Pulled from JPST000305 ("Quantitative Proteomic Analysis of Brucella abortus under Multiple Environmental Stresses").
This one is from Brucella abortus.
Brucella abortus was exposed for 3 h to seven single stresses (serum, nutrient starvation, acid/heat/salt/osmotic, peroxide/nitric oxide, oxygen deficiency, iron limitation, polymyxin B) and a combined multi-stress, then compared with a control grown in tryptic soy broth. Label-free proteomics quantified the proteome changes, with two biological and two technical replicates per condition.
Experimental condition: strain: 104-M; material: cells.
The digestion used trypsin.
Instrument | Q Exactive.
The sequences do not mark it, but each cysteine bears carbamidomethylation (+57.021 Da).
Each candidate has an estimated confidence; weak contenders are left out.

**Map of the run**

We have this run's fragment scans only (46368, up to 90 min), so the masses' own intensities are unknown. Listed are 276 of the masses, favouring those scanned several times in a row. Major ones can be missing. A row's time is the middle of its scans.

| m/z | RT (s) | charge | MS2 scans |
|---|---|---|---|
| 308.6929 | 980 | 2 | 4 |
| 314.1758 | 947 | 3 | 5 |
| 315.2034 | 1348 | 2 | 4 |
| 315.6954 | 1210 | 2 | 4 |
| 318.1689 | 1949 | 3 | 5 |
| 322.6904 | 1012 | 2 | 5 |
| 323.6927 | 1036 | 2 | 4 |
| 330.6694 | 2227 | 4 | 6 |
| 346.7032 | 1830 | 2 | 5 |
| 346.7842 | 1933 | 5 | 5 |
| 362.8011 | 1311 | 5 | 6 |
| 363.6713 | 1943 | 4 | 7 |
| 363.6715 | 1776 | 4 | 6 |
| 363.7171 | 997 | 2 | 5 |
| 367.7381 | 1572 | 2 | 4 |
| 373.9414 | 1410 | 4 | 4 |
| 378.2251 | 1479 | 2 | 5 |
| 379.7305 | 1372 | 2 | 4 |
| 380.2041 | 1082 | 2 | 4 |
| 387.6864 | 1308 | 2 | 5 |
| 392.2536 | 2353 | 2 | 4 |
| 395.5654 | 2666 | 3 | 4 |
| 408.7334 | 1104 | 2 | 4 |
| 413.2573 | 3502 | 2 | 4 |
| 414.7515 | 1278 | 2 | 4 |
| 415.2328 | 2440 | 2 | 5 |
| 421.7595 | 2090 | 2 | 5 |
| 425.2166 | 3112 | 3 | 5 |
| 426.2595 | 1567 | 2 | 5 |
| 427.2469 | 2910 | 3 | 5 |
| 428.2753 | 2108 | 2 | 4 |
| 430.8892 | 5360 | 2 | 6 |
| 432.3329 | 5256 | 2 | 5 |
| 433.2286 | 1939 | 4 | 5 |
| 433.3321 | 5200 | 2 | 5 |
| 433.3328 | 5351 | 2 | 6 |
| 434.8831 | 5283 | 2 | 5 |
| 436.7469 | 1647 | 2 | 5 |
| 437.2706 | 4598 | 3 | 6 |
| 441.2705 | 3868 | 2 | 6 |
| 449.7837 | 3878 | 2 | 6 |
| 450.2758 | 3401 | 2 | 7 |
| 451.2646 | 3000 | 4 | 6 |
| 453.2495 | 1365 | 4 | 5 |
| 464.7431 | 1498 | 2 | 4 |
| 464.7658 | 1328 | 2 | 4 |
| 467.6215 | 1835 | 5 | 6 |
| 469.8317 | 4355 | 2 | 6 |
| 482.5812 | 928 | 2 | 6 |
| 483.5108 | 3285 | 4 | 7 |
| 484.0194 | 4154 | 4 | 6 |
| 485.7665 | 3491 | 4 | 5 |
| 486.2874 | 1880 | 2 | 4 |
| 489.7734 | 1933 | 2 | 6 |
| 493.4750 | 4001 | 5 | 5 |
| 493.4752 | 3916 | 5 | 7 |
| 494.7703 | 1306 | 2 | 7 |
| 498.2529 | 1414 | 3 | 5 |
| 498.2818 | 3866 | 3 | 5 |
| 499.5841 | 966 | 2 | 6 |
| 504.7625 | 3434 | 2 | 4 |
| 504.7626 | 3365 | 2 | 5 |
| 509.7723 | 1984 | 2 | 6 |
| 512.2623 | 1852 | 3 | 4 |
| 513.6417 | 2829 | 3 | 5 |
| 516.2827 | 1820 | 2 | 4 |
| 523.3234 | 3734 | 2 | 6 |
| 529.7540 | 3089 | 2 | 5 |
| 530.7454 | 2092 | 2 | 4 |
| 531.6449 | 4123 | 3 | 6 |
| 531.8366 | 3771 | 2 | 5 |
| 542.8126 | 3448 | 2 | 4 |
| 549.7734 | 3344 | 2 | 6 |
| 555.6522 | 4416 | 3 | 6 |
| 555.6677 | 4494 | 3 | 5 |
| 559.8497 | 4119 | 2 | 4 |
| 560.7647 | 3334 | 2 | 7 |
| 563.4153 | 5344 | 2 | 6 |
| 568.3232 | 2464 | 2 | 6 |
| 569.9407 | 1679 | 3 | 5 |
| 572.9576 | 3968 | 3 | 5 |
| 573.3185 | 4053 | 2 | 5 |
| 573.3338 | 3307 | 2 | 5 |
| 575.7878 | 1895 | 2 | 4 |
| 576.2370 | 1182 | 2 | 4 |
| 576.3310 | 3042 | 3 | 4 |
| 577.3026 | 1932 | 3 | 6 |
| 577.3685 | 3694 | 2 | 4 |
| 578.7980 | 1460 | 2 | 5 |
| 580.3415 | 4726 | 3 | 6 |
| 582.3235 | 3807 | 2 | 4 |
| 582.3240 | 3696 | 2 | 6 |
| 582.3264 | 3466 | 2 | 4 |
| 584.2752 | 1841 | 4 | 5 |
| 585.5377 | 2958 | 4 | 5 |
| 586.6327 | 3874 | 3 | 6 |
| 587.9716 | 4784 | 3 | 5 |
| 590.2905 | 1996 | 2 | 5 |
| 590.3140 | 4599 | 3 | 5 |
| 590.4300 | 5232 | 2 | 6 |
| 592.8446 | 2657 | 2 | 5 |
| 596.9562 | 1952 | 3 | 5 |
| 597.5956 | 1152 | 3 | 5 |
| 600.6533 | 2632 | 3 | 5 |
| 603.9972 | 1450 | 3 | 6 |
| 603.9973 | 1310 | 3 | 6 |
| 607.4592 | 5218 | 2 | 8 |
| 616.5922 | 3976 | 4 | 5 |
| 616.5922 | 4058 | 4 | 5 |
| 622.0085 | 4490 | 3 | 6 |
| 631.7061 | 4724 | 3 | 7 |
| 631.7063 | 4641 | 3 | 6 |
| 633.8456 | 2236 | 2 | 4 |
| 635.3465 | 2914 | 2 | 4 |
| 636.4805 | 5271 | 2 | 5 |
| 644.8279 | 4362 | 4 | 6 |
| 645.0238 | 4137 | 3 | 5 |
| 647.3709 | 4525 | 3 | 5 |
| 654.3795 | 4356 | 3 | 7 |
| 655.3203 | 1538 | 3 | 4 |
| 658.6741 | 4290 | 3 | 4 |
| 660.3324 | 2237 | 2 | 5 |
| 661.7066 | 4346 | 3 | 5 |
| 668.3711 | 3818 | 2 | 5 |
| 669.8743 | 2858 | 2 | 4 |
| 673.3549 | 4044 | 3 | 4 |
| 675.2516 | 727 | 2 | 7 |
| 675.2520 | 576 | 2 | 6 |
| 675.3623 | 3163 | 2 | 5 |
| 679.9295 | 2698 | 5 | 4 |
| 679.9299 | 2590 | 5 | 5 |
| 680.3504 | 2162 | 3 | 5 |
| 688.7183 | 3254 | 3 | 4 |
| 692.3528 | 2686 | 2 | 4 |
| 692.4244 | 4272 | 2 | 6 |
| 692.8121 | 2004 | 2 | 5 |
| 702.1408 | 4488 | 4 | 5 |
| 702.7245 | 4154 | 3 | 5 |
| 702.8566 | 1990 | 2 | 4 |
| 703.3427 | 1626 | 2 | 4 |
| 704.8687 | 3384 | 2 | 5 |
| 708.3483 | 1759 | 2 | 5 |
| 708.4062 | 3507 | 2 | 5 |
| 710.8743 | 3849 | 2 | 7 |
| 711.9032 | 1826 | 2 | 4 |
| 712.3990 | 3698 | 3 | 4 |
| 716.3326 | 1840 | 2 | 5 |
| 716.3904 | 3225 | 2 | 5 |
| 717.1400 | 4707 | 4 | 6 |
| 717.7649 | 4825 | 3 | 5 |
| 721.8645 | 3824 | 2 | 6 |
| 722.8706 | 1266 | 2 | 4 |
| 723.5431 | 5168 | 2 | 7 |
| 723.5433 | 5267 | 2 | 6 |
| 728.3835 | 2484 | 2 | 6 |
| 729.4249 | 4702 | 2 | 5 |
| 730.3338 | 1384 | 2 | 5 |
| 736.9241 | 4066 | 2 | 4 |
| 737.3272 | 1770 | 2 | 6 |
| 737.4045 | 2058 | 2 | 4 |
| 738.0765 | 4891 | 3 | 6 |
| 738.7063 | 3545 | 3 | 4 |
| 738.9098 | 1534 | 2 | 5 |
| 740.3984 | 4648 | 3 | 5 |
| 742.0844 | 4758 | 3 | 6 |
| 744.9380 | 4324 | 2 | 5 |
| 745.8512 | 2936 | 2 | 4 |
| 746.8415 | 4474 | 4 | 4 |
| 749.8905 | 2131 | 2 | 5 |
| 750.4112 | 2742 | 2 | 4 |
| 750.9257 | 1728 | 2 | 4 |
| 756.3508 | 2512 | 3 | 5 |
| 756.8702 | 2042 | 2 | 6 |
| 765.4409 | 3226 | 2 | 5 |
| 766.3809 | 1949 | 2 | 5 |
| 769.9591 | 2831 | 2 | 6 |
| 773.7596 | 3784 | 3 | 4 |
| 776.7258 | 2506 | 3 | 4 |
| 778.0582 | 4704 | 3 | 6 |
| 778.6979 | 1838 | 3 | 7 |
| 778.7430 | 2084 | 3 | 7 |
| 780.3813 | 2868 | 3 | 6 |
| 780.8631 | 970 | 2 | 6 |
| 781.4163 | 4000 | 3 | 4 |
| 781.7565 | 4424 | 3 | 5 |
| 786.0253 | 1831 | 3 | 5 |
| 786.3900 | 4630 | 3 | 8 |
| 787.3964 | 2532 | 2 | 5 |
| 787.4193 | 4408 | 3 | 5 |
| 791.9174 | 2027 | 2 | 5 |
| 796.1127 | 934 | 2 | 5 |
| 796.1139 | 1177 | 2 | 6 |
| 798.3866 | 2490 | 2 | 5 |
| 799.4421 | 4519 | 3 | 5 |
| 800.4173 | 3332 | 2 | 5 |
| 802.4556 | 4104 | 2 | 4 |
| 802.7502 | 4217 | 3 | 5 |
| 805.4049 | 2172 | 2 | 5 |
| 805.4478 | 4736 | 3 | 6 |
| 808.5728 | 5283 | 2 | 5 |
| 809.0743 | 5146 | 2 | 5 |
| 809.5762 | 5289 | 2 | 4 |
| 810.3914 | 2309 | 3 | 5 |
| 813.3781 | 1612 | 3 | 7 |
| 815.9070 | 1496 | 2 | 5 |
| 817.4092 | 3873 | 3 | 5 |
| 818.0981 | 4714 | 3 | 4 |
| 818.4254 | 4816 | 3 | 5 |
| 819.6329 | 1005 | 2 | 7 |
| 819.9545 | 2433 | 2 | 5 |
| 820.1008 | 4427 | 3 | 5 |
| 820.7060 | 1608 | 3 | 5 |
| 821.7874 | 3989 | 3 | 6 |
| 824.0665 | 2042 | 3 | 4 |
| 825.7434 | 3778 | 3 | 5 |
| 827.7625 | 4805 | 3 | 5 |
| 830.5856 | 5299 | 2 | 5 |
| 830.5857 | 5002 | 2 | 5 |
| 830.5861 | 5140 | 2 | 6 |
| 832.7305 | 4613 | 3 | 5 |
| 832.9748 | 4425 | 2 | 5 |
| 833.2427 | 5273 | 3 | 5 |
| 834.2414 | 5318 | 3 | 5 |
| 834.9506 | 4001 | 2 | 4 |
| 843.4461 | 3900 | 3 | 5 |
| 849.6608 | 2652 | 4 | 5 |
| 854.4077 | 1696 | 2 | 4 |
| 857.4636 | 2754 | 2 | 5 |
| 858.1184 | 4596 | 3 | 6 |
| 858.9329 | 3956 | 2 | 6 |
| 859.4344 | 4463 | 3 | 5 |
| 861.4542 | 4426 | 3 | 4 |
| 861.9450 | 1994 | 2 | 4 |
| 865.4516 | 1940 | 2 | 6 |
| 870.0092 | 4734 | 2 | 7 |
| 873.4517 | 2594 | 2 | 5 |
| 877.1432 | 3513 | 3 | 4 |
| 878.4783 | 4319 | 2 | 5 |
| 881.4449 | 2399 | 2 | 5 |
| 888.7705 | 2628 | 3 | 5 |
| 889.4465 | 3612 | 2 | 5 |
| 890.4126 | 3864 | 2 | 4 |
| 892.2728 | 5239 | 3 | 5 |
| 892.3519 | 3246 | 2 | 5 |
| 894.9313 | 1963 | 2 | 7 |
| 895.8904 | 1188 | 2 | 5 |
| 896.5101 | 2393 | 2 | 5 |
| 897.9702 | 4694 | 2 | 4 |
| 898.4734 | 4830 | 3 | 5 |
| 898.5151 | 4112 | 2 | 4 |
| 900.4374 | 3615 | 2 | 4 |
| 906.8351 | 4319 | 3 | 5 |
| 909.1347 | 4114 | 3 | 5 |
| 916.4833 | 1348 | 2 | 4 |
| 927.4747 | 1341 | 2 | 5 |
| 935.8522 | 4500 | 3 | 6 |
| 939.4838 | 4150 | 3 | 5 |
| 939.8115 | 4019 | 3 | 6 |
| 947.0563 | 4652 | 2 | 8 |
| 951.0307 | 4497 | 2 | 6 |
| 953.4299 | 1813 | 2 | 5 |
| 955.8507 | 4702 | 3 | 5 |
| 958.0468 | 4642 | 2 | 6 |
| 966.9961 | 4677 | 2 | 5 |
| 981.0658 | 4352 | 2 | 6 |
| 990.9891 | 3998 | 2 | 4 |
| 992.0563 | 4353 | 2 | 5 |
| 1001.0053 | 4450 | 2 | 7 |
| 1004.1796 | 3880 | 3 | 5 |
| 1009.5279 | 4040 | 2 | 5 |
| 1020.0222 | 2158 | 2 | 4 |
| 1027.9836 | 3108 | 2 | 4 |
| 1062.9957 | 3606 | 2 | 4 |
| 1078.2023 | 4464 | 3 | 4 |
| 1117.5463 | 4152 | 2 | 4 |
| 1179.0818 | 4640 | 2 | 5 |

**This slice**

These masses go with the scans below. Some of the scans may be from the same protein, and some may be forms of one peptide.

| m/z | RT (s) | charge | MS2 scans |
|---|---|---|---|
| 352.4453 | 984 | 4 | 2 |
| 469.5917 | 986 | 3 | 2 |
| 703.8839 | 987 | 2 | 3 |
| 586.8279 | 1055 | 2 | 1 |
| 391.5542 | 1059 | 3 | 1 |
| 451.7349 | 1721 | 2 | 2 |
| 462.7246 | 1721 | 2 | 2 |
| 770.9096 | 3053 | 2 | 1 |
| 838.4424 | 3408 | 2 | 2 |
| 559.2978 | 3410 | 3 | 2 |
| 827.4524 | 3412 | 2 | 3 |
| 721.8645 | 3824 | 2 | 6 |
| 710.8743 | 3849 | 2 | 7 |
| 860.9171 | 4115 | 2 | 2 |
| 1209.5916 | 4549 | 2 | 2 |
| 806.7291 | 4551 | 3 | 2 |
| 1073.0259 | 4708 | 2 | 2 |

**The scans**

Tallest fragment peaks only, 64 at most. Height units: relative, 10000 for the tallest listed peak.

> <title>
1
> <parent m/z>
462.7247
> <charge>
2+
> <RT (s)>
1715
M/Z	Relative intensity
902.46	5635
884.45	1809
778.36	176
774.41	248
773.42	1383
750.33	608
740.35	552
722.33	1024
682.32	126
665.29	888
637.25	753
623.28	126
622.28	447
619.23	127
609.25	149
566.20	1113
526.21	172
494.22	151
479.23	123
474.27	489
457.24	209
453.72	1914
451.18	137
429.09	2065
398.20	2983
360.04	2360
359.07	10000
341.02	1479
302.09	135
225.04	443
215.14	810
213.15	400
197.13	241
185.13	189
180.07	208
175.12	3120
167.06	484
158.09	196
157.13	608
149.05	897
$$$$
Fragment assignments:
* 175.12 = y1 +R
* 474.27 = y4 +DAI
* 773.42 = y7 +LGE
* 451.18 = b4
* 566.20 = b5 +D
* 637.25 = b6 +A
* 750.33 = b7 +I
* 158.09 = y1-NH3
* 457.24 = y4-NH3
* 619.23 = b6-H2O
* 609.25 = a6
* 453.72 = prec-H2O++
Assignment: ELGEDAIR and a sodium ion in place of a proton (+21.982 Da), position not fixed by the fragments [high, 90%]

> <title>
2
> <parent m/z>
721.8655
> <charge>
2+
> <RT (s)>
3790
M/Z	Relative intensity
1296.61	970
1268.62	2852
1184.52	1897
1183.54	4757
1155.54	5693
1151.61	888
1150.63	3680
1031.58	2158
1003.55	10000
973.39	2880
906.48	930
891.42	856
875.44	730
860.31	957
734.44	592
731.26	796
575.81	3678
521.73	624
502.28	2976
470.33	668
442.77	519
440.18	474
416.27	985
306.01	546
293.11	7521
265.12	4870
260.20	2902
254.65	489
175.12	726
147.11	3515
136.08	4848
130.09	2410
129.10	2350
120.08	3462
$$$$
Fragment assignments:
* 147.11 = y1 +K
* 260.20 = y2 +I
* 470.33 = y4 +PI
* 906.48 = y8
* 1003.55 = y9 +P
* 502.28 = y9++
* 1150.63 = y10 +F
* 575.81 = y10++
* 293.11 = b2 +YE
* 440.18 = b3 +F
* 731.26 = b6 +PGD(+21.98)
* 860.31 = b7 +E
* 973.39 = b8 +I
* 1183.54 = b10 +PI
* 1296.61 = b11 +I
* 129.10 = y1-H2O
* 130.09 = y1-NH3
* 265.12 = a2
* 1155.54 = a10
* 1268.62 = a11
* 120.08 = Imm-F
* 136.08 = Imm-Y
Assignment: YEFPGDEIPIIK plus a sodium ion in place of a proton (+21.982 Da), site not determined [high, 90%]

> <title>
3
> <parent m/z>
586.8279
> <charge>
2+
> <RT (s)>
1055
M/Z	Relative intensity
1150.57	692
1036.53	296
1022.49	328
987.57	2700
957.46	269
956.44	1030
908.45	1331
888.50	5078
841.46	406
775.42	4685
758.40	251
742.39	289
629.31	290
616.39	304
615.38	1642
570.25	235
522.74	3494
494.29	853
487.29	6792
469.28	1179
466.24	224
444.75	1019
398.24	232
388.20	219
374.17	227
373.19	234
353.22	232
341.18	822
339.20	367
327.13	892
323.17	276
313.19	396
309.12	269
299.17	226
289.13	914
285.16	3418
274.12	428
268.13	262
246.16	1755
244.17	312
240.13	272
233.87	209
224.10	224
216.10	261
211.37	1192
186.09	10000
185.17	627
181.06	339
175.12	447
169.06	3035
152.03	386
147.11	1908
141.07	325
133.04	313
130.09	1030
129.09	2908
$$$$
Fragment assignments:
* 147.11 = y1 +K
* 487.29 = y5
* 615.38 = y6 +K
* 775.42 = y7 +C
* 888.50 = y8 +L
* 444.75 = y8++
* 987.57 = y9 +V
* 494.29 = y9++
* 186.09 = b2 +GQ
* 285.16 = b3 +V
* 398.24 = b4 +L
* 130.09 = y1-NH3
* 469.28 = y5-H2O
* 758.40 = y7-NH3
* 169.06 = b2-NH3
* 268.13 = b3-NH3
* 274.12 = LC internal
* 289.13 = CK internal
* 341.18 = PGSV internal
* 373.19 = VLC internal
* 133.04 = Imm-C(cam)
Assignment: GQVLCKPGSVK [very high, 99%]

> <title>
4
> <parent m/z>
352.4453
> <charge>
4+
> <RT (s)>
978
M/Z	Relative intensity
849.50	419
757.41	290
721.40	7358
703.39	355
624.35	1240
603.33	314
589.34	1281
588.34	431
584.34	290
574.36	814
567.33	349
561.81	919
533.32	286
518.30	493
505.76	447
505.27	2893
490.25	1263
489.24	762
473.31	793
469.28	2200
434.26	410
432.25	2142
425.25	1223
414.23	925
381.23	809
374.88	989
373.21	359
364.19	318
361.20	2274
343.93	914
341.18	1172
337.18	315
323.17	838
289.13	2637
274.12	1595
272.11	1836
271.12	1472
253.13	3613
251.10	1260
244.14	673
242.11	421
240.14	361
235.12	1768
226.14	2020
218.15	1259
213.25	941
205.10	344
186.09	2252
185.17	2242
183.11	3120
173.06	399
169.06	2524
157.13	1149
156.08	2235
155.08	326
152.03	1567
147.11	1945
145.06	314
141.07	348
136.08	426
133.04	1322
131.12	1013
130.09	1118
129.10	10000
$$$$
Against scan 3, the neutral mass is about 234.11 Da heavier. The peaks in common include scan 3's b2. Shifted by that mass, divided by the ion's charge: that scan's y1 to 381.23 (y3 here), y5 to 721.40 (y7 here), y6 to 849.50 (y8 here), y8++ to 561.81 (y10++ here).
Fragment assignments:
* 156.08 = y1 +H
* 253.13 = y2 +P
* 381.23 = y3 +K
* 567.33 = y5 +SV
* 624.35 = y6 +G
* 721.40 = y7 +P
* 361.20 = y7++
* 849.50 = y8 +K
* 425.25 = y8++
* 505.27 = y9++ +C
* 337.18 = y9+++
* 561.81 = y10++ +L
* 374.88 = y10+++
* 186.09 = b2 +GQ
* 235.12 = y2-H2O
* 703.39 = y7-H2O
* 169.06 = b2-NH3
* 242.11 = PGS internal
* 341.18 = PGSV internal
* 469.28 = PGSVK internal
* 133.04 = Imm-C(cam)
Assignment: GQVLCKPGSVKPH [very high, 99%]

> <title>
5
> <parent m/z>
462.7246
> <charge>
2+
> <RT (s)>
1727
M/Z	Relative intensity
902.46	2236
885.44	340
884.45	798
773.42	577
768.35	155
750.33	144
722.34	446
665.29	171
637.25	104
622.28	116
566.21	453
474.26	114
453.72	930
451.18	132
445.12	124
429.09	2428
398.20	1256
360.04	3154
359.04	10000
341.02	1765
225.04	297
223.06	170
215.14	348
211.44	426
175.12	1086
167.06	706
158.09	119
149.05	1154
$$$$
Fragment assignments:
* 175.12 = y1 +R
* 474.26 = y4 +DAI
* 773.42 = y7 +LGE
* 451.18 = b4
* 566.21 = b5 +D
* 637.25 = b6 +A
* 750.33 = b7 +I
* 158.09 = y1-NH3
* 722.34 = a7
* 453.72 = prec-H2O++
Assignment: ELGEDAIR with a sodium ion in place of a proton (+21.982 Da); the site is not settled [low, 40%]

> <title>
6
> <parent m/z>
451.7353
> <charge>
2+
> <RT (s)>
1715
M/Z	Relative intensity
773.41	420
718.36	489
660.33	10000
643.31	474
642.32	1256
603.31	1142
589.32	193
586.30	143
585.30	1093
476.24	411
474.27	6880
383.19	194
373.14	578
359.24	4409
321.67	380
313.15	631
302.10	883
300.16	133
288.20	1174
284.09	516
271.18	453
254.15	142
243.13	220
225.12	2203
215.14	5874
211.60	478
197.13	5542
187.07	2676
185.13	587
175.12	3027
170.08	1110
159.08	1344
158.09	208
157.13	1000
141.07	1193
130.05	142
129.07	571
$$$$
Relative to scan 1, the neutral mass is about 21.98 Da lighter. Recurring here: scan 1's y1, y4 and y7.
Fragment assignments:
* 175.12 = y1 +R
* 288.20 = y2 +I
* 359.24 = y3 +A
* 474.27 = y4 +D
* 603.31 = y5 +E
* 660.33 = y6 +G
* 773.41 = y7 +L
* 243.13 = b2 +EL
* 300.16 = b3 +G
* 158.09 = y1-NH3
* 271.18 = y2-NH3
* 585.30 = y5-H2O
* 642.32 = y6-H2O
* 321.67 = y6-H2O++
* 225.12 = b2-H2O
* 215.14 = a2
* 157.13 = AI-CO internal
* 159.08 = GE-CO internal
* 185.13 = AI internal
* 187.07 = GE internal
* 284.09 = GED-H2O internal
* 302.10 = GED internal
* 373.14 = GEDA internal
Assignment: ELGEDAIR [very high, 99%]

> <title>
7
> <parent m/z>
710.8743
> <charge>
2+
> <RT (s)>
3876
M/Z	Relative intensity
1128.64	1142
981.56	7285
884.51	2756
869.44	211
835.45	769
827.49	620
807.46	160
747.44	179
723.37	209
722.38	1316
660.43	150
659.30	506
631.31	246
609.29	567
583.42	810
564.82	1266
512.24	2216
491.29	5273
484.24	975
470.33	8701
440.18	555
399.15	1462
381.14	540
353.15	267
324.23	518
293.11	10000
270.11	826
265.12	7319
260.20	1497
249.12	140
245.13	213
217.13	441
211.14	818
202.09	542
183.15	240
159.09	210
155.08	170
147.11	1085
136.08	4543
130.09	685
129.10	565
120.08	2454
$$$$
Compared with scan 2, this peptide measures about 21.98 Da lighter. Recurring here: scan 2's b2, b3, y1, y2 and y4. Shifted by that mass, divided by the ion's charge: that scan's y8 to 884.51, y9 to 981.56, y9++ to 491.29, y10 to 1128.64, y10++ to 564.82.
Fragment assignments:
* 147.11 = y1 +K
* 260.20 = y2 +I
* 470.33 = y4 +PI
* 583.42 = y5 +I
* 827.49 = y7 +DE
* 884.51 = y8 +G
* 981.56 = y9 +P
* 491.29 = y9++
* 1128.64 = y10 +F
* 564.82 = y10++
* 293.11 = b2 +YE
* 440.18 = b3 +F
* 129.10 = y1-H2O
* 130.09 = y1-NH3
* 265.12 = a2
* 155.08 = PG internal
* 183.15 = IP-CO internal
* 211.14 = IP internal
* 217.13 = FP-CO internal
* 245.13 = FP internal
* 270.11 = PGD internal
* 324.23 = IPI internal
* 399.15 = PGDE internal
* 512.24 = PGDEI internal
* 609.29 = PGDEIP internal
* 120.08 = Imm-F
* 136.08 = Imm-Y
Assignment: YEFPGDEIPIIK [very high, 99%]

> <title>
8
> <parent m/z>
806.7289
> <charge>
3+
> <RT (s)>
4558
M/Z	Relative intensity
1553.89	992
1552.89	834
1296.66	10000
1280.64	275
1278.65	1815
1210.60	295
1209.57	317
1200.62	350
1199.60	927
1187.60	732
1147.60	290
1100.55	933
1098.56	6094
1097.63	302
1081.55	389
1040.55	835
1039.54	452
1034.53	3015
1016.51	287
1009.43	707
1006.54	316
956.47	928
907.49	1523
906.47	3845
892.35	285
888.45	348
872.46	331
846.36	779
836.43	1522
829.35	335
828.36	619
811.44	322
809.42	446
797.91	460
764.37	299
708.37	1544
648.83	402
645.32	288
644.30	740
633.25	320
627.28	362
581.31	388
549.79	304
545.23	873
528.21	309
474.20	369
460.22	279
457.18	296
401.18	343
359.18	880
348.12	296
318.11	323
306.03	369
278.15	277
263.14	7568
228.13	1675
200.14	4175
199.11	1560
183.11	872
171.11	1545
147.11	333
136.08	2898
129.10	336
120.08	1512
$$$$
Fragment assignments:
* 263.14 = y2 +PF
* 872.46 = y7
* 1098.56 = y9 +PE
* 549.79 = y9++
* 1199.60 = y10 +T
* 1296.66 = y11 +P
* 648.83 = y11++
* 228.13 = b2 +NL
* 359.18 = b3 +M
* 474.20 = b4 +D
* 545.23 = b5 +A
* 644.30 = b6 +V
* 846.36 = b8 +DS
* 1009.43 = b9 +Y
* 1278.65 = y11-H2O
* 457.18 = b4-NH3
* 528.21 = b5-NH3
* 627.28 = b6-NH3
* 828.36 = b8-H2O
* 829.35 = b8-NH3
* 200.14 = a2
* 171.11 = AV internal
* 199.11 = PT internal
* 318.11 = MDA internal
* 581.31 = PTPER internal
* 708.37 = PERPID internal
* 120.08 = Imm-F
* 136.08 = Imm-Y
Assignment: NLMDAVDSYIPTPERPIDQPF [very high, 99%]

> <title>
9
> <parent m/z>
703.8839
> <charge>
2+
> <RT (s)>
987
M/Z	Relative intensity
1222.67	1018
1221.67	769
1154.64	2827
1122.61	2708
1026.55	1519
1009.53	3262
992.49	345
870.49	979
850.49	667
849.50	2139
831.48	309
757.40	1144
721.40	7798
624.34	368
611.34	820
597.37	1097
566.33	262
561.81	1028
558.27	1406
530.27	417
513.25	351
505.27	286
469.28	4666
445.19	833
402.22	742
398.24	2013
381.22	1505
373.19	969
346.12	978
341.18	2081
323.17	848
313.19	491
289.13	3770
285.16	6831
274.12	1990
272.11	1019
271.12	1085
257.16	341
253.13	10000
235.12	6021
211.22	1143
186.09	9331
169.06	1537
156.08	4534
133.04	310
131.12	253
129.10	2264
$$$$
Same neutral mass as scan 4, at another charge and at about the same time. Shared peaks include that scan's y1, y2, y3, y6, y7, y8, y9++ and y10++.
Fragment assignments:
* 156.08 = y1 +H
* 253.13 = y2 +P
* 381.22 = y3 +K
* 624.34 = y6 +GSV
* 721.40 = y7 +P
* 849.50 = y8 +K
* 1009.53 = y9 +C
* 505.27 = y9++
* 1122.61 = y10 +L
* 561.81 = y10++
* 1221.67 = y11 +V
* 611.34 = y11++
* 186.09 = b2 +GQ
* 285.16 = b3 +V
* 398.24 = b4 +L
* 558.27 = b5 +C
* 1026.55 = b10
* 1154.64 = b11 +K
* 235.12 = y2-H2O
* 831.48 = y8-H2O
* 992.49 = y9-NH3
* 169.06 = b2-NH3
* 257.16 = a3
* 530.27 = a5
* 274.12 = LC internal
* 289.13 = CK internal
* 341.18 = PGSV internal
* 373.19 = VLC internal
* 402.22 = LCK internal
* 469.28 = PGSVK internal
* 566.33 = PGSVKP internal
* 133.04 = Imm-C(cam)
* 1222.67 = y11 isotope
Assignment: GQVLCKPGSVKPH [very high, 99%]

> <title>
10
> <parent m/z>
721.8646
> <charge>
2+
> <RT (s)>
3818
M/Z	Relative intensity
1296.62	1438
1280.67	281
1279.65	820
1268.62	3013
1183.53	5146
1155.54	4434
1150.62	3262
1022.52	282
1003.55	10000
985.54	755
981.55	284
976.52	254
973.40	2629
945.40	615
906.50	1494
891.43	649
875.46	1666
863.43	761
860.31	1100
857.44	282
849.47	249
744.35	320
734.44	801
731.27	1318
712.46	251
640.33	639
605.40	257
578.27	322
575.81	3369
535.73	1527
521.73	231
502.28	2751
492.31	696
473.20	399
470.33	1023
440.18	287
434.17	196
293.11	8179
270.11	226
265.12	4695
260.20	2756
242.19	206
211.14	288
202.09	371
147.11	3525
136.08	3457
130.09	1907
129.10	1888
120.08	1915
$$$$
Same precursor as scan 2 and at about the same time. The peaks in common include scan 2's y1, y2, y4, y8, y9, y9++, y10 and y10++.
Fragment assignments:
* 147.11 = y1 +K
* 260.20 = y2 +I
* 470.33 = y4 +PI
* 712.46 = y6 +EI
* 849.47 = y7 +D(+21.98)
* 906.50 = y8 +G
* 1003.55 = y9 +P
* 502.28 = y9++
* 1150.62 = y10 +F
* 575.81 = y10++
* 1279.65 = y11 +E
* 640.33 = y11++
* 293.11 = b2 +YE
* 440.18 = b3 +F
* 731.27 = b6 +PGD(+21.98)
* 860.31 = b7 +E
* 973.40 = b8 +I
* 1183.53 = b10 +PI
* 1296.62 = b11 +I
* 129.10 = y1-H2O
* 130.09 = y1-NH3
* 242.19 = y2-H2O
* 985.54 = y9-H2O
* 265.12 = a2
* 945.40 = a8
* 1155.54 = a10
* 1268.62 = a11
* 211.14 = IP internal
* 120.08 = Imm-F
* 136.08 = Imm-Y
Assignment: YEFPGDEIPIIK and a sodium ion in place of a proton (+21.982 Da), position not fixed by the fragments [high, 90%]

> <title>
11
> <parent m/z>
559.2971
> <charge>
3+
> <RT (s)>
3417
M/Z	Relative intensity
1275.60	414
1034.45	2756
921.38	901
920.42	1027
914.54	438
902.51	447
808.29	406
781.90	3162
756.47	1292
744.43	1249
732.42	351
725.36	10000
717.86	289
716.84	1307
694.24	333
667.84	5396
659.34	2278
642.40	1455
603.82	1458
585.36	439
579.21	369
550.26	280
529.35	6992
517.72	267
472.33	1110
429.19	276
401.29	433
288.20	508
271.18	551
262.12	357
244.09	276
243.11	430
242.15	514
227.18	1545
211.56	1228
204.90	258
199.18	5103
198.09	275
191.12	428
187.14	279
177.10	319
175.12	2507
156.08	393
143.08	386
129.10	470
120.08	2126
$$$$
Fragment assignments:
* 175.12 = y1 +R
* 288.20 = y2 +I
* 401.29 = y3 +L
* 472.33 = y4 +A
* 529.35 = y5 +G
* 756.47 = y7 +NI
* 603.82 = y12++
* 667.84 = y13++ +Q
* 725.36 = y14++ +D
* 781.90 = y15++ +L
* 227.18 = b2 +LL
* 920.42 = b9
* 1034.45 = b10 +N
* 1275.60 = b13 +IGA
* 271.18 = y2-NH3
* 659.34 = y13-NH3++
* 716.84 = y14-NH3++
* 199.18 = a2
* 242.15 = IGA internal
* 244.09 = DQ internal
Assignment: LLDQGQAGDNIGALIR plus a sodium ion in place of a proton (+21.982 Da), site not determined [high, 90%]

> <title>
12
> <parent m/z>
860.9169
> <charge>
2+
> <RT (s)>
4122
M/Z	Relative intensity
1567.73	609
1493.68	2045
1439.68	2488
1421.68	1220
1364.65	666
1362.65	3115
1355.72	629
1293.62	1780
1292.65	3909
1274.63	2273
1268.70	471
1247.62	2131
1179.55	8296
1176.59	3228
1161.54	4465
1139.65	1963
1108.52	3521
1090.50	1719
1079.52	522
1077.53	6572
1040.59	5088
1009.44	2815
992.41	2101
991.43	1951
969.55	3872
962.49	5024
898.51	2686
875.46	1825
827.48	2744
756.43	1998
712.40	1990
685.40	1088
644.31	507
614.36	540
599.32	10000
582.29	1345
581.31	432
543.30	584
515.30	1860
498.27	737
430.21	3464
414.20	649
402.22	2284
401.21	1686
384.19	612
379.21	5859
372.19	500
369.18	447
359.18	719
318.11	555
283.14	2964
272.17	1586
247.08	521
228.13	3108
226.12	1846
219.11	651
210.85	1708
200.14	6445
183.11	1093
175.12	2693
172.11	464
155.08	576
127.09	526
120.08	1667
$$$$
Relative to scan 8, the neutral mass is about 697.35 Da lighter. The peaks in common include that scan's b2, b3, b6 and b9. Moved by the same mass: scan 8's y7 to 175.12 (y1 here), y9 to 401.21 (y3 here), y11 to 599.32 (y5 here).
Fragment assignments:
* 175.12 = y1 +R
* 401.21 = y3 +PE
* 599.32 = y5 +PT
* 712.40 = y6 +I
* 875.46 = y7 +Y
* 962.49 = y8 +S
* 1077.53 = y9 +D
* 1176.59 = y10 +V
* 1247.62 = y11 +A
* 1362.65 = y12 +D
* 1493.68 = y13 +M
* 228.13 = b2 +NL
* 359.18 = b3 +M
* 644.31 = b6 +DAV
* 1009.44 = b9 +DSY
* 384.19 = y3-NH3
* 581.31 = y5-H2O
* 582.29 = y5-NH3
* 991.43 = b9-H2O
* 992.41 = b9-NH3
* 200.14 = a2
* 247.08 = MD internal
* 318.11 = MDA internal
Assignment: NLMDAVDSYIPTPER [very high, 99%]

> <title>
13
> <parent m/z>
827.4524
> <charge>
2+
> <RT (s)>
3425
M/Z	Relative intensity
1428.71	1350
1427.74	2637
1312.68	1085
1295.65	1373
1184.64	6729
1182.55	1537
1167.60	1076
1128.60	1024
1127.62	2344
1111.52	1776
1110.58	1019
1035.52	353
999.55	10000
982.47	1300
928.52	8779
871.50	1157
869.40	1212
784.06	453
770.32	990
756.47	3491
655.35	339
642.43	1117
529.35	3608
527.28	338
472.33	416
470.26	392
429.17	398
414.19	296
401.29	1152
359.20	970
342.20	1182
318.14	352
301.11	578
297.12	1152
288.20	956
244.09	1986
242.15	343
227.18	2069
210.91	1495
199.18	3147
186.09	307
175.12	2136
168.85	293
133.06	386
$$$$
Relative to scan 11, the neutral mass is about 21.98 Da lighter. Shared peaks include scan 11's b2, y1, y2, y3, y4, y5 and y7.
Fragment assignments:
* 175.12 = y1 +R
* 288.20 = y2 +I
* 401.29 = y3 +L
* 472.33 = y4 +A
* 529.35 = y5 +G
* 642.43 = y6 +I
* 756.47 = y7 +N
* 871.50 = y8 +D
* 928.52 = y9 +G
* 999.55 = y10 +A
* 1127.62 = y11 +Q
* 1184.64 = y12 +G
* 1427.74 = y14 +DQ
* 227.18 = b2 +LL
* 342.20 = b3 +D
* 470.26 = b4 +Q
* 527.28 = b5 +G
* 655.35 = b6 +Q
* 1110.58 = y11-NH3
* 1167.60 = y12-NH3
* 199.18 = a2
* 186.09 = QG internal
* 242.15 = IGA internal
* 244.09 = DQ internal
* 301.11 = DQG internal
* 429.17 = DQGQ internal
Assignment: LLDQGQAGDNIGALIR [very high, 99%]

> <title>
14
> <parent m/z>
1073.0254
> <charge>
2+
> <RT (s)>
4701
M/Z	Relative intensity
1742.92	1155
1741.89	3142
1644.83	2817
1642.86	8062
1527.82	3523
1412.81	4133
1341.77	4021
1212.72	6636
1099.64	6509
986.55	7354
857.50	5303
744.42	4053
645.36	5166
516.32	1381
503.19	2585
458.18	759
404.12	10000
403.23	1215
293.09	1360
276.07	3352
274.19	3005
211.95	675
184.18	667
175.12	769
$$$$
Fragment assignments:
* 175.12 = y1 +R
* 274.19 = y2 +V
* 403.23 = y3 +E
* 516.32 = y4 +L
* 645.36 = y5 +E
* 744.42 = y6 +V
* 857.50 = y7 +L
* 986.55 = y8 +E
* 1099.64 = y9 +L
* 1212.72 = y10 +L
* 1341.77 = y11 +E
* 1412.81 = y12 +A
* 1527.82 = y13 +D
* 1642.86 = y14 +D
* 276.07 = b2 +CD
* 404.12 = b3 +Q
* 503.19 = b4 +V
Assignment: CDQVDDAELLELVELEVR [very high, 99%]

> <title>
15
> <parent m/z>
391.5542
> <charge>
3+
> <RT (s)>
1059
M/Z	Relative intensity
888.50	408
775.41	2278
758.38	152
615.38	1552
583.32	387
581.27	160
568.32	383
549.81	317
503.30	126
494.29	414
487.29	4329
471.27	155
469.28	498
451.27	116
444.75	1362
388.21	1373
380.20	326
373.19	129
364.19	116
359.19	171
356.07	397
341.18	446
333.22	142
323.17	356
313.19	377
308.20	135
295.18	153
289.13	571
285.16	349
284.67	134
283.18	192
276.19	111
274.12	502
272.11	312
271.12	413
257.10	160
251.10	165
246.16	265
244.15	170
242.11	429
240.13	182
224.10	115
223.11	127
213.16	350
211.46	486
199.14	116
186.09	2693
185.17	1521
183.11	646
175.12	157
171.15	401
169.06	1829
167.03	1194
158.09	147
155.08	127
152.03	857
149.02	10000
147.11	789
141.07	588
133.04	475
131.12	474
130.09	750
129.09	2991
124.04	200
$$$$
Same neutral mass as scan 3, at another charge and at about the same time. Recurring here: scan 3's y1, y5, y6, y7, y8, y8++ and y9++.
Fragment assignments:
* 147.11 = y1 +K
* 333.22 = y3 +SV
* 487.29 = y5 +PG
* 244.15 = y5++
* 615.38 = y6 +K
* 308.20 = y6++
* 775.41 = y7 +C
* 388.21 = y7++
* 888.50 = y8 +L
* 444.75 = y8++
* 494.29 = y9++ +V
* 130.09 = y1-NH3
* 469.28 = y5-H2O
* 758.38 = y7-NH3
* 549.81 = y10-NH3++
* 169.06 = b2-NH3
* 158.09 = a2
* 224.10 = PGS-H2O internal
* 242.11 = PGS internal
* 283.18 = KPG internal
* 341.18 = PGSV internal
* 373.19 = VLC internal
* 133.04 = Imm-C(cam)
Assignment: GQVLCKPGSVK [very high, 99%]

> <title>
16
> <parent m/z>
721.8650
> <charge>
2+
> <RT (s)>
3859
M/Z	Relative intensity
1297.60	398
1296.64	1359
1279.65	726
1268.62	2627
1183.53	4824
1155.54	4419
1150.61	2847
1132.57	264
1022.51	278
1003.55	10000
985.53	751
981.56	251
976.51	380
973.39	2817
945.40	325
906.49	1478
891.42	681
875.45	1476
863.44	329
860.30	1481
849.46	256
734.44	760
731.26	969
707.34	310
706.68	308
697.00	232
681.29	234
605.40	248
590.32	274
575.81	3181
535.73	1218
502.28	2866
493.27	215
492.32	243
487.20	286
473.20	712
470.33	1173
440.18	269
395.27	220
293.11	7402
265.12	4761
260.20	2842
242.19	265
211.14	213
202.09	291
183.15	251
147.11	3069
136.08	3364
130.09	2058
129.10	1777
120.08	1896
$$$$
Same precursor as scan 10. A modification may sit on another residue here, which would move the fragments between the two sites. The peaks in common include scan 10's y2, y4, y8, y9, y9++, y10, y10++ and y11.
Fragment assignments:
* 147.11 = y1 +K
* 260.20 = y2 +I
* 470.33 = y4 +PI
* 734.44 = y6 +E(+21.98)I
* 906.49 = y8 +GD
* 1003.55 = y9 +P
* 502.28 = y9++
* 1150.61 = y10 +F
* 575.81 = y10++
* 1279.65 = y11 +E
* 293.11 = b2 +YE
* 440.18 = b3 +F
* 860.30 = b7
* 973.39 = b8 +I
* 1183.53 = b10 +PI
* 129.10 = y1-H2O
* 130.09 = y1-NH3
* 242.19 = y2-H2O
* 985.53 = y9-H2O
* 493.27 = y9-H2O++
* 265.12 = a2
* 945.40 = a8
* 1155.54 = a10
* 183.15 = IP-CO internal
* 211.14 = IP internal
* 120.08 = Imm-F
* 136.08 = Imm-Y
Assignment: YEFPGDEIPIIK with a sodium ion in place of a proton (+21.982 Da) (unlocalised) [high, 90%]

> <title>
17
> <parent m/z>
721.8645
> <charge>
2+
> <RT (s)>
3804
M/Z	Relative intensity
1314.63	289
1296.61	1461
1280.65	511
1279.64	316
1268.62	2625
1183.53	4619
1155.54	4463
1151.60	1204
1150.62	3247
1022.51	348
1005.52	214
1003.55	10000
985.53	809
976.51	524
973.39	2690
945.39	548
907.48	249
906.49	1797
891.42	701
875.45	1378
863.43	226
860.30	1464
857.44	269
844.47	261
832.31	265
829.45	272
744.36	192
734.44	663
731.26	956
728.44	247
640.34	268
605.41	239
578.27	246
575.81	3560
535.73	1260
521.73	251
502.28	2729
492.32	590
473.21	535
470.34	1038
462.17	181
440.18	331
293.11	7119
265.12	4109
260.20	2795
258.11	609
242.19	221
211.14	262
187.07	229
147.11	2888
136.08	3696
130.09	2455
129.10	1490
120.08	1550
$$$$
Same precursor as scan 10 and at about the same time. A modification may sit on another residue here, which would move the fragments between the two sites. Shared peaks include that scan's y4, y8, y9, y9++, y10, y10++, y11 and y11++.
Fragment assignments:
* 147.11 = y1 +K
* 260.20 = y2 +I
* 470.34 = y4 +PI
* 734.44 = y6 +E(+21.98)I
* 906.49 = y8 +GD
* 1003.55 = y9 +P
* 502.28 = y9++
* 1150.62 = y10 +F
* 575.81 = y10++
* 1279.64 = y11 +E
* 640.34 = y11++
* 293.11 = b2 +YE
* 440.18 = b3 +F
* 860.30 = b7
* 973.39 = b8 +I
* 1183.53 = b10 +PI
* 1296.61 = b11 +I
* 129.10 = y1-H2O
* 130.09 = y1-NH3
* 242.19 = y2-H2O
* 985.53 = y9-H2O
* 265.12 = a2
* 832.31 = a7
* 945.39 = a8
* 1155.54 = a10
* 1268.62 = a11
* 211.14 = IP internal
* 120.08 = Imm-F
* 136.08 = Imm-Y
Assignment: YEFPGDEIPIIK and a sodium ion in place of a proton (+21.982 Da), position not fixed by the fragments [high, 90%]

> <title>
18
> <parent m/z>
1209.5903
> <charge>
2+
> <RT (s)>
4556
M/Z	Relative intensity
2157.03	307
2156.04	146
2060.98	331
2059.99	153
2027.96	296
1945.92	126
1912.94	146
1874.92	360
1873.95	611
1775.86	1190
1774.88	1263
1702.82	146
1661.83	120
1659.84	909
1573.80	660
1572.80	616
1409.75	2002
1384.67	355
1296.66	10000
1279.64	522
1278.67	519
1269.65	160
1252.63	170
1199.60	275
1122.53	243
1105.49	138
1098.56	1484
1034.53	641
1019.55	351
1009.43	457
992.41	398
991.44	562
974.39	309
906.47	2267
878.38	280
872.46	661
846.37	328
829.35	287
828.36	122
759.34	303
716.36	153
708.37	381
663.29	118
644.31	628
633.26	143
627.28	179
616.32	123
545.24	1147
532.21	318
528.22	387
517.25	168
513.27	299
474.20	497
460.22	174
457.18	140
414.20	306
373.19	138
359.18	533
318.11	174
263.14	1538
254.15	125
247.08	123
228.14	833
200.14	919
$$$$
Same neutral mass as scan 8, in a different charge state and at about the same time. The peaks in common include scan 8's b6, b8, b9, y2, y7, y9, y10 and y11.
Fragment assignments:
* 263.14 = y2 +PF
* 716.36 = y6
* 872.46 = y7 +R
* 1098.56 = y9 +PE
* 1199.60 = y10 +T
* 1296.66 = y11 +P
* 1409.75 = y12 +I
* 1572.80 = y13 +Y
* 1659.84 = y14 +S
* 1774.88 = y15 +D
* 1873.95 = y16 +V
* 2059.99 = y18 +DA
* 228.14 = b2 +NL
* 359.18 = b3 +M
* 474.20 = b4 +D
* 545.24 = b5 +A
* 644.31 = b6 +V
* 759.34 = b7 +D
* 846.37 = b8 +S
* 1009.43 = b9 +Y
* 1122.53 = b10 +I
* 1702.82 = b15
* 1912.94 = b17 +PI
* 2027.96 = b18 +D
* 2156.04 = b19 +Q
* 373.19 = y3-H2O
* 1278.67 = y11-H2O
* 1279.64 = y11-NH3
* 457.18 = b4-NH3
* 528.22 = b5-NH3
* 627.28 = b6-NH3
* 828.36 = b8-H2O
* 829.35 = b8-NH3
* 992.41 = b9-NH3
* 1105.49 = b10-NH3
* 200.14 = a2
* 517.25 = a5
* 247.08 = MD internal
* 318.11 = MDA internal
* 708.37 = PERPID internal
* 1573.80 = y13 isotope
* 2060.98 = y18 isotope
* 2157.03 = b19 isotope
Assignment: NLMDAVDSYIPTPERPIDQPF [very high, 99%]

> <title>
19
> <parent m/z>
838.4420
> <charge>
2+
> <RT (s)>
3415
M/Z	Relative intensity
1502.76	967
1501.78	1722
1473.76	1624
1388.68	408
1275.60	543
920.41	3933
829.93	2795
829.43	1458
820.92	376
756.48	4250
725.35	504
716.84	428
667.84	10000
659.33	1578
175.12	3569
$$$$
Fragment assignments: -
Assignment: unassigned

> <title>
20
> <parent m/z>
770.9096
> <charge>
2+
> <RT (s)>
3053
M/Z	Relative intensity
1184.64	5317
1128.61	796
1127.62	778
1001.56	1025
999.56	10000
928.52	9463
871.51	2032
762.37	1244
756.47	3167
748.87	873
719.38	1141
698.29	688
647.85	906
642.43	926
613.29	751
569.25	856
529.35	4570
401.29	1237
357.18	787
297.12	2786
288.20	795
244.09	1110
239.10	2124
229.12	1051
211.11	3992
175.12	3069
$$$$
Compared with scan 13, this peptide measures about 113.09 Da lighter. Shared peaks include that scan's y5, y6, y7, y8, y9, y10, y11 and y12. Moved by the same mass: that scan's b3 to 229.12 (b2 here), b4 to 357.18 (b3 here).
Fragment assignments:
* 175.12 = y1 +R
* 288.20 = y2 +I
* 401.29 = y3 +L
* 529.35 = y5 +GA
* 642.43 = y6 +I
* 756.47 = y7 +N
* 871.51 = y8 +D
* 928.52 = y9 +G
* 999.56 = y10 +A
* 1127.62 = y11 +Q
* 1184.64 = y12 +G
* 229.12 = b2 +LD
* 357.18 = b3 +Q
* 613.29 = b6 +GQA
* 647.85 = y13-H2O++
* 211.11 = b2-H2O
* 244.09 = DQ internal
Assignment: LDQGQAGDNIGALIR [very high, 99%]

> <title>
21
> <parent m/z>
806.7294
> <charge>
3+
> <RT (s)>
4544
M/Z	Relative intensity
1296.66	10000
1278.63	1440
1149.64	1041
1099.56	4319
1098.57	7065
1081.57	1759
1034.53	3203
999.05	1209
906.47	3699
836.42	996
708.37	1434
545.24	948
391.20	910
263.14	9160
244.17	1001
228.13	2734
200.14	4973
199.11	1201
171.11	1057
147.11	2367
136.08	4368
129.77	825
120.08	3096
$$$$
Same neutral mass as scan 18, in a different charge state and at about the same time. Recurring here: scan 18's b2, b5, y2, y9 and y11.
Fragment assignments:
* 263.14 = y2 +PF
* 391.20 = y3 +Q
* 1098.57 = y9
* 1296.66 = y11 +PT
* 228.13 = b2 +NL
* 545.24 = b5 +MDA
* 1278.63 = y11-H2O
* 200.14 = a2
* 171.11 = AV internal
* 199.11 = PT internal
* 708.37 = PERPID internal
* 120.08 = Imm-F
* 136.08 = Imm-Y
Assignment: NLMDAVDSYIPTPERPIDQPF [high, 90%]

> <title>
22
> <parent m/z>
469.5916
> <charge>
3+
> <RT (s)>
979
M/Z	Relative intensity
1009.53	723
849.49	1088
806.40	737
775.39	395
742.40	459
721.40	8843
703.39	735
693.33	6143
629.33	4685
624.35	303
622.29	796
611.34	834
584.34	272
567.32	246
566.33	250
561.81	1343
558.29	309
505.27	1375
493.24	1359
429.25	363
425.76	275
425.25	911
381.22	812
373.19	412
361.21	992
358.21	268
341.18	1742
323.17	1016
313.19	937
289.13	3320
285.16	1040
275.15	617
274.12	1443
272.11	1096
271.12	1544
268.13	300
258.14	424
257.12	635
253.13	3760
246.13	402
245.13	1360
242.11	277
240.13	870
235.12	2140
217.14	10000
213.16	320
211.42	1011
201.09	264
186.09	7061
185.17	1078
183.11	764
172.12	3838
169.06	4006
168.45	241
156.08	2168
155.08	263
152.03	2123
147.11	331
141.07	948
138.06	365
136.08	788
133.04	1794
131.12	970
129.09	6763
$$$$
Same neutral mass as scan 9, in a different charge state and at about the same time. The peaks in common include that scan's y3, y6, y7, y8, y9, y9++, y10++ and y11++.
Fragment assignments:
* 156.08 = y1 +H
* 253.13 = y2 +P
* 381.22 = y3 +K
* 567.32 = y5 +SV
* 624.35 = y6 +G
* 721.40 = y7 +P
* 361.21 = y7++
* 849.49 = y8 +K
* 425.25 = y8++
* 1009.53 = y9 +C
* 505.27 = y9++
* 561.81 = y10++ +L
* 611.34 = y11++ +V
* 186.09 = b2 +GQ
* 285.16 = b3 +V
* 235.12 = y2-H2O
* 703.39 = y7-H2O
* 169.06 = b2-NH3
* 268.13 = b3-NH3
* 242.11 = PGS internal
* 341.18 = PGSV internal
* 373.19 = VLC internal
* 566.33 = PGSVKP internal
* 133.04 = Imm-C(cam)
Assignment: GQVLCKPGSVKPH [very high, 99%]

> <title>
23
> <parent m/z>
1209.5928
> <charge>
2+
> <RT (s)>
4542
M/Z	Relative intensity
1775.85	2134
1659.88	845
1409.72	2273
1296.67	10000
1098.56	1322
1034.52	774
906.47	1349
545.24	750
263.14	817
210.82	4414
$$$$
Same neutral mass as scan 21, at another charge and at about the same time. Shared peaks include that scan's b5, y2, y9 and y11.
Fragment assignments:
* 263.14 = y2 +PF
* 1098.56 = y9
* 1296.67 = y11 +PT
* 1409.72 = y12 +I
* 545.24 = b5
Assignment: NLMDAVDSYIPTPERPIDQPF [high, 90%]

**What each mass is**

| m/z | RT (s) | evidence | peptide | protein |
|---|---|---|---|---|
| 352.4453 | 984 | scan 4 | GQVLCKPGSVKPH | tuf1 |
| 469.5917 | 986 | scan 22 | GQVLCKPGSVKPH | tuf1 |
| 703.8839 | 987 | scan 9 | GQVLCKPGSVKPH | tuf1 |
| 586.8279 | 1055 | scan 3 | GQVLCKPGSVK | tuf1 |
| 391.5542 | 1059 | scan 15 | GQVLCKPGSVK | tuf1 |
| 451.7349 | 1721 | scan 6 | ELGEDAIR | tuf1 |
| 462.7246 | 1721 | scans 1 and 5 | ELGEDAIR with a sodium ion in place of a proton (+21.982 Da); the site is not settled | tuf1 |
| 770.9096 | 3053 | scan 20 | LDQGQAGDNIGALIR | tuf1 |
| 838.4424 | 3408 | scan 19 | no label | - |
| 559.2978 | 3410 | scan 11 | LLDQGQAGDNIGALIR plus a sodium ion in place of a proton (+21.982 Da), site not determined | tuf1 |
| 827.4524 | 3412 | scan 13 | LLDQGQAGDNIGALIR | tuf1 |
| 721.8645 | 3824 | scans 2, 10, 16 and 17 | YEFPGDEIPIIK + a sodium ion in place of a proton (+21.982 Da) (site open) | tuf1 |
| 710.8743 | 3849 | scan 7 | YEFPGDEIPIIK | tuf1 |
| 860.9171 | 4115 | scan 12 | NLMDAVDSYIPTPER | tuf1 |
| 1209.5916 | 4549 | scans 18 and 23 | NLMDAVDSYIPTPERPIDQPF | tuf1 |
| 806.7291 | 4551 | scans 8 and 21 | NLMDAVDSYIPTPERPIDQPF | tuf1 |
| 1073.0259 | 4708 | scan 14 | CDQVDDAELLELVELEVR | tuf1 |

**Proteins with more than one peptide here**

- Scans 1, 2, 3, 4, 6, 7, 8, 9, 10, 11, 12, 13, 14, 15, 16, 17, 18, 20, 21, 22 and 23: 9 peptides of Elongation factor Tu (tuf1, Q2YM08). These scans cover residues 133-150, 156-167, 180-208, 262-277 and 287-299 of its 391 residues. Scan 5 may belong here too.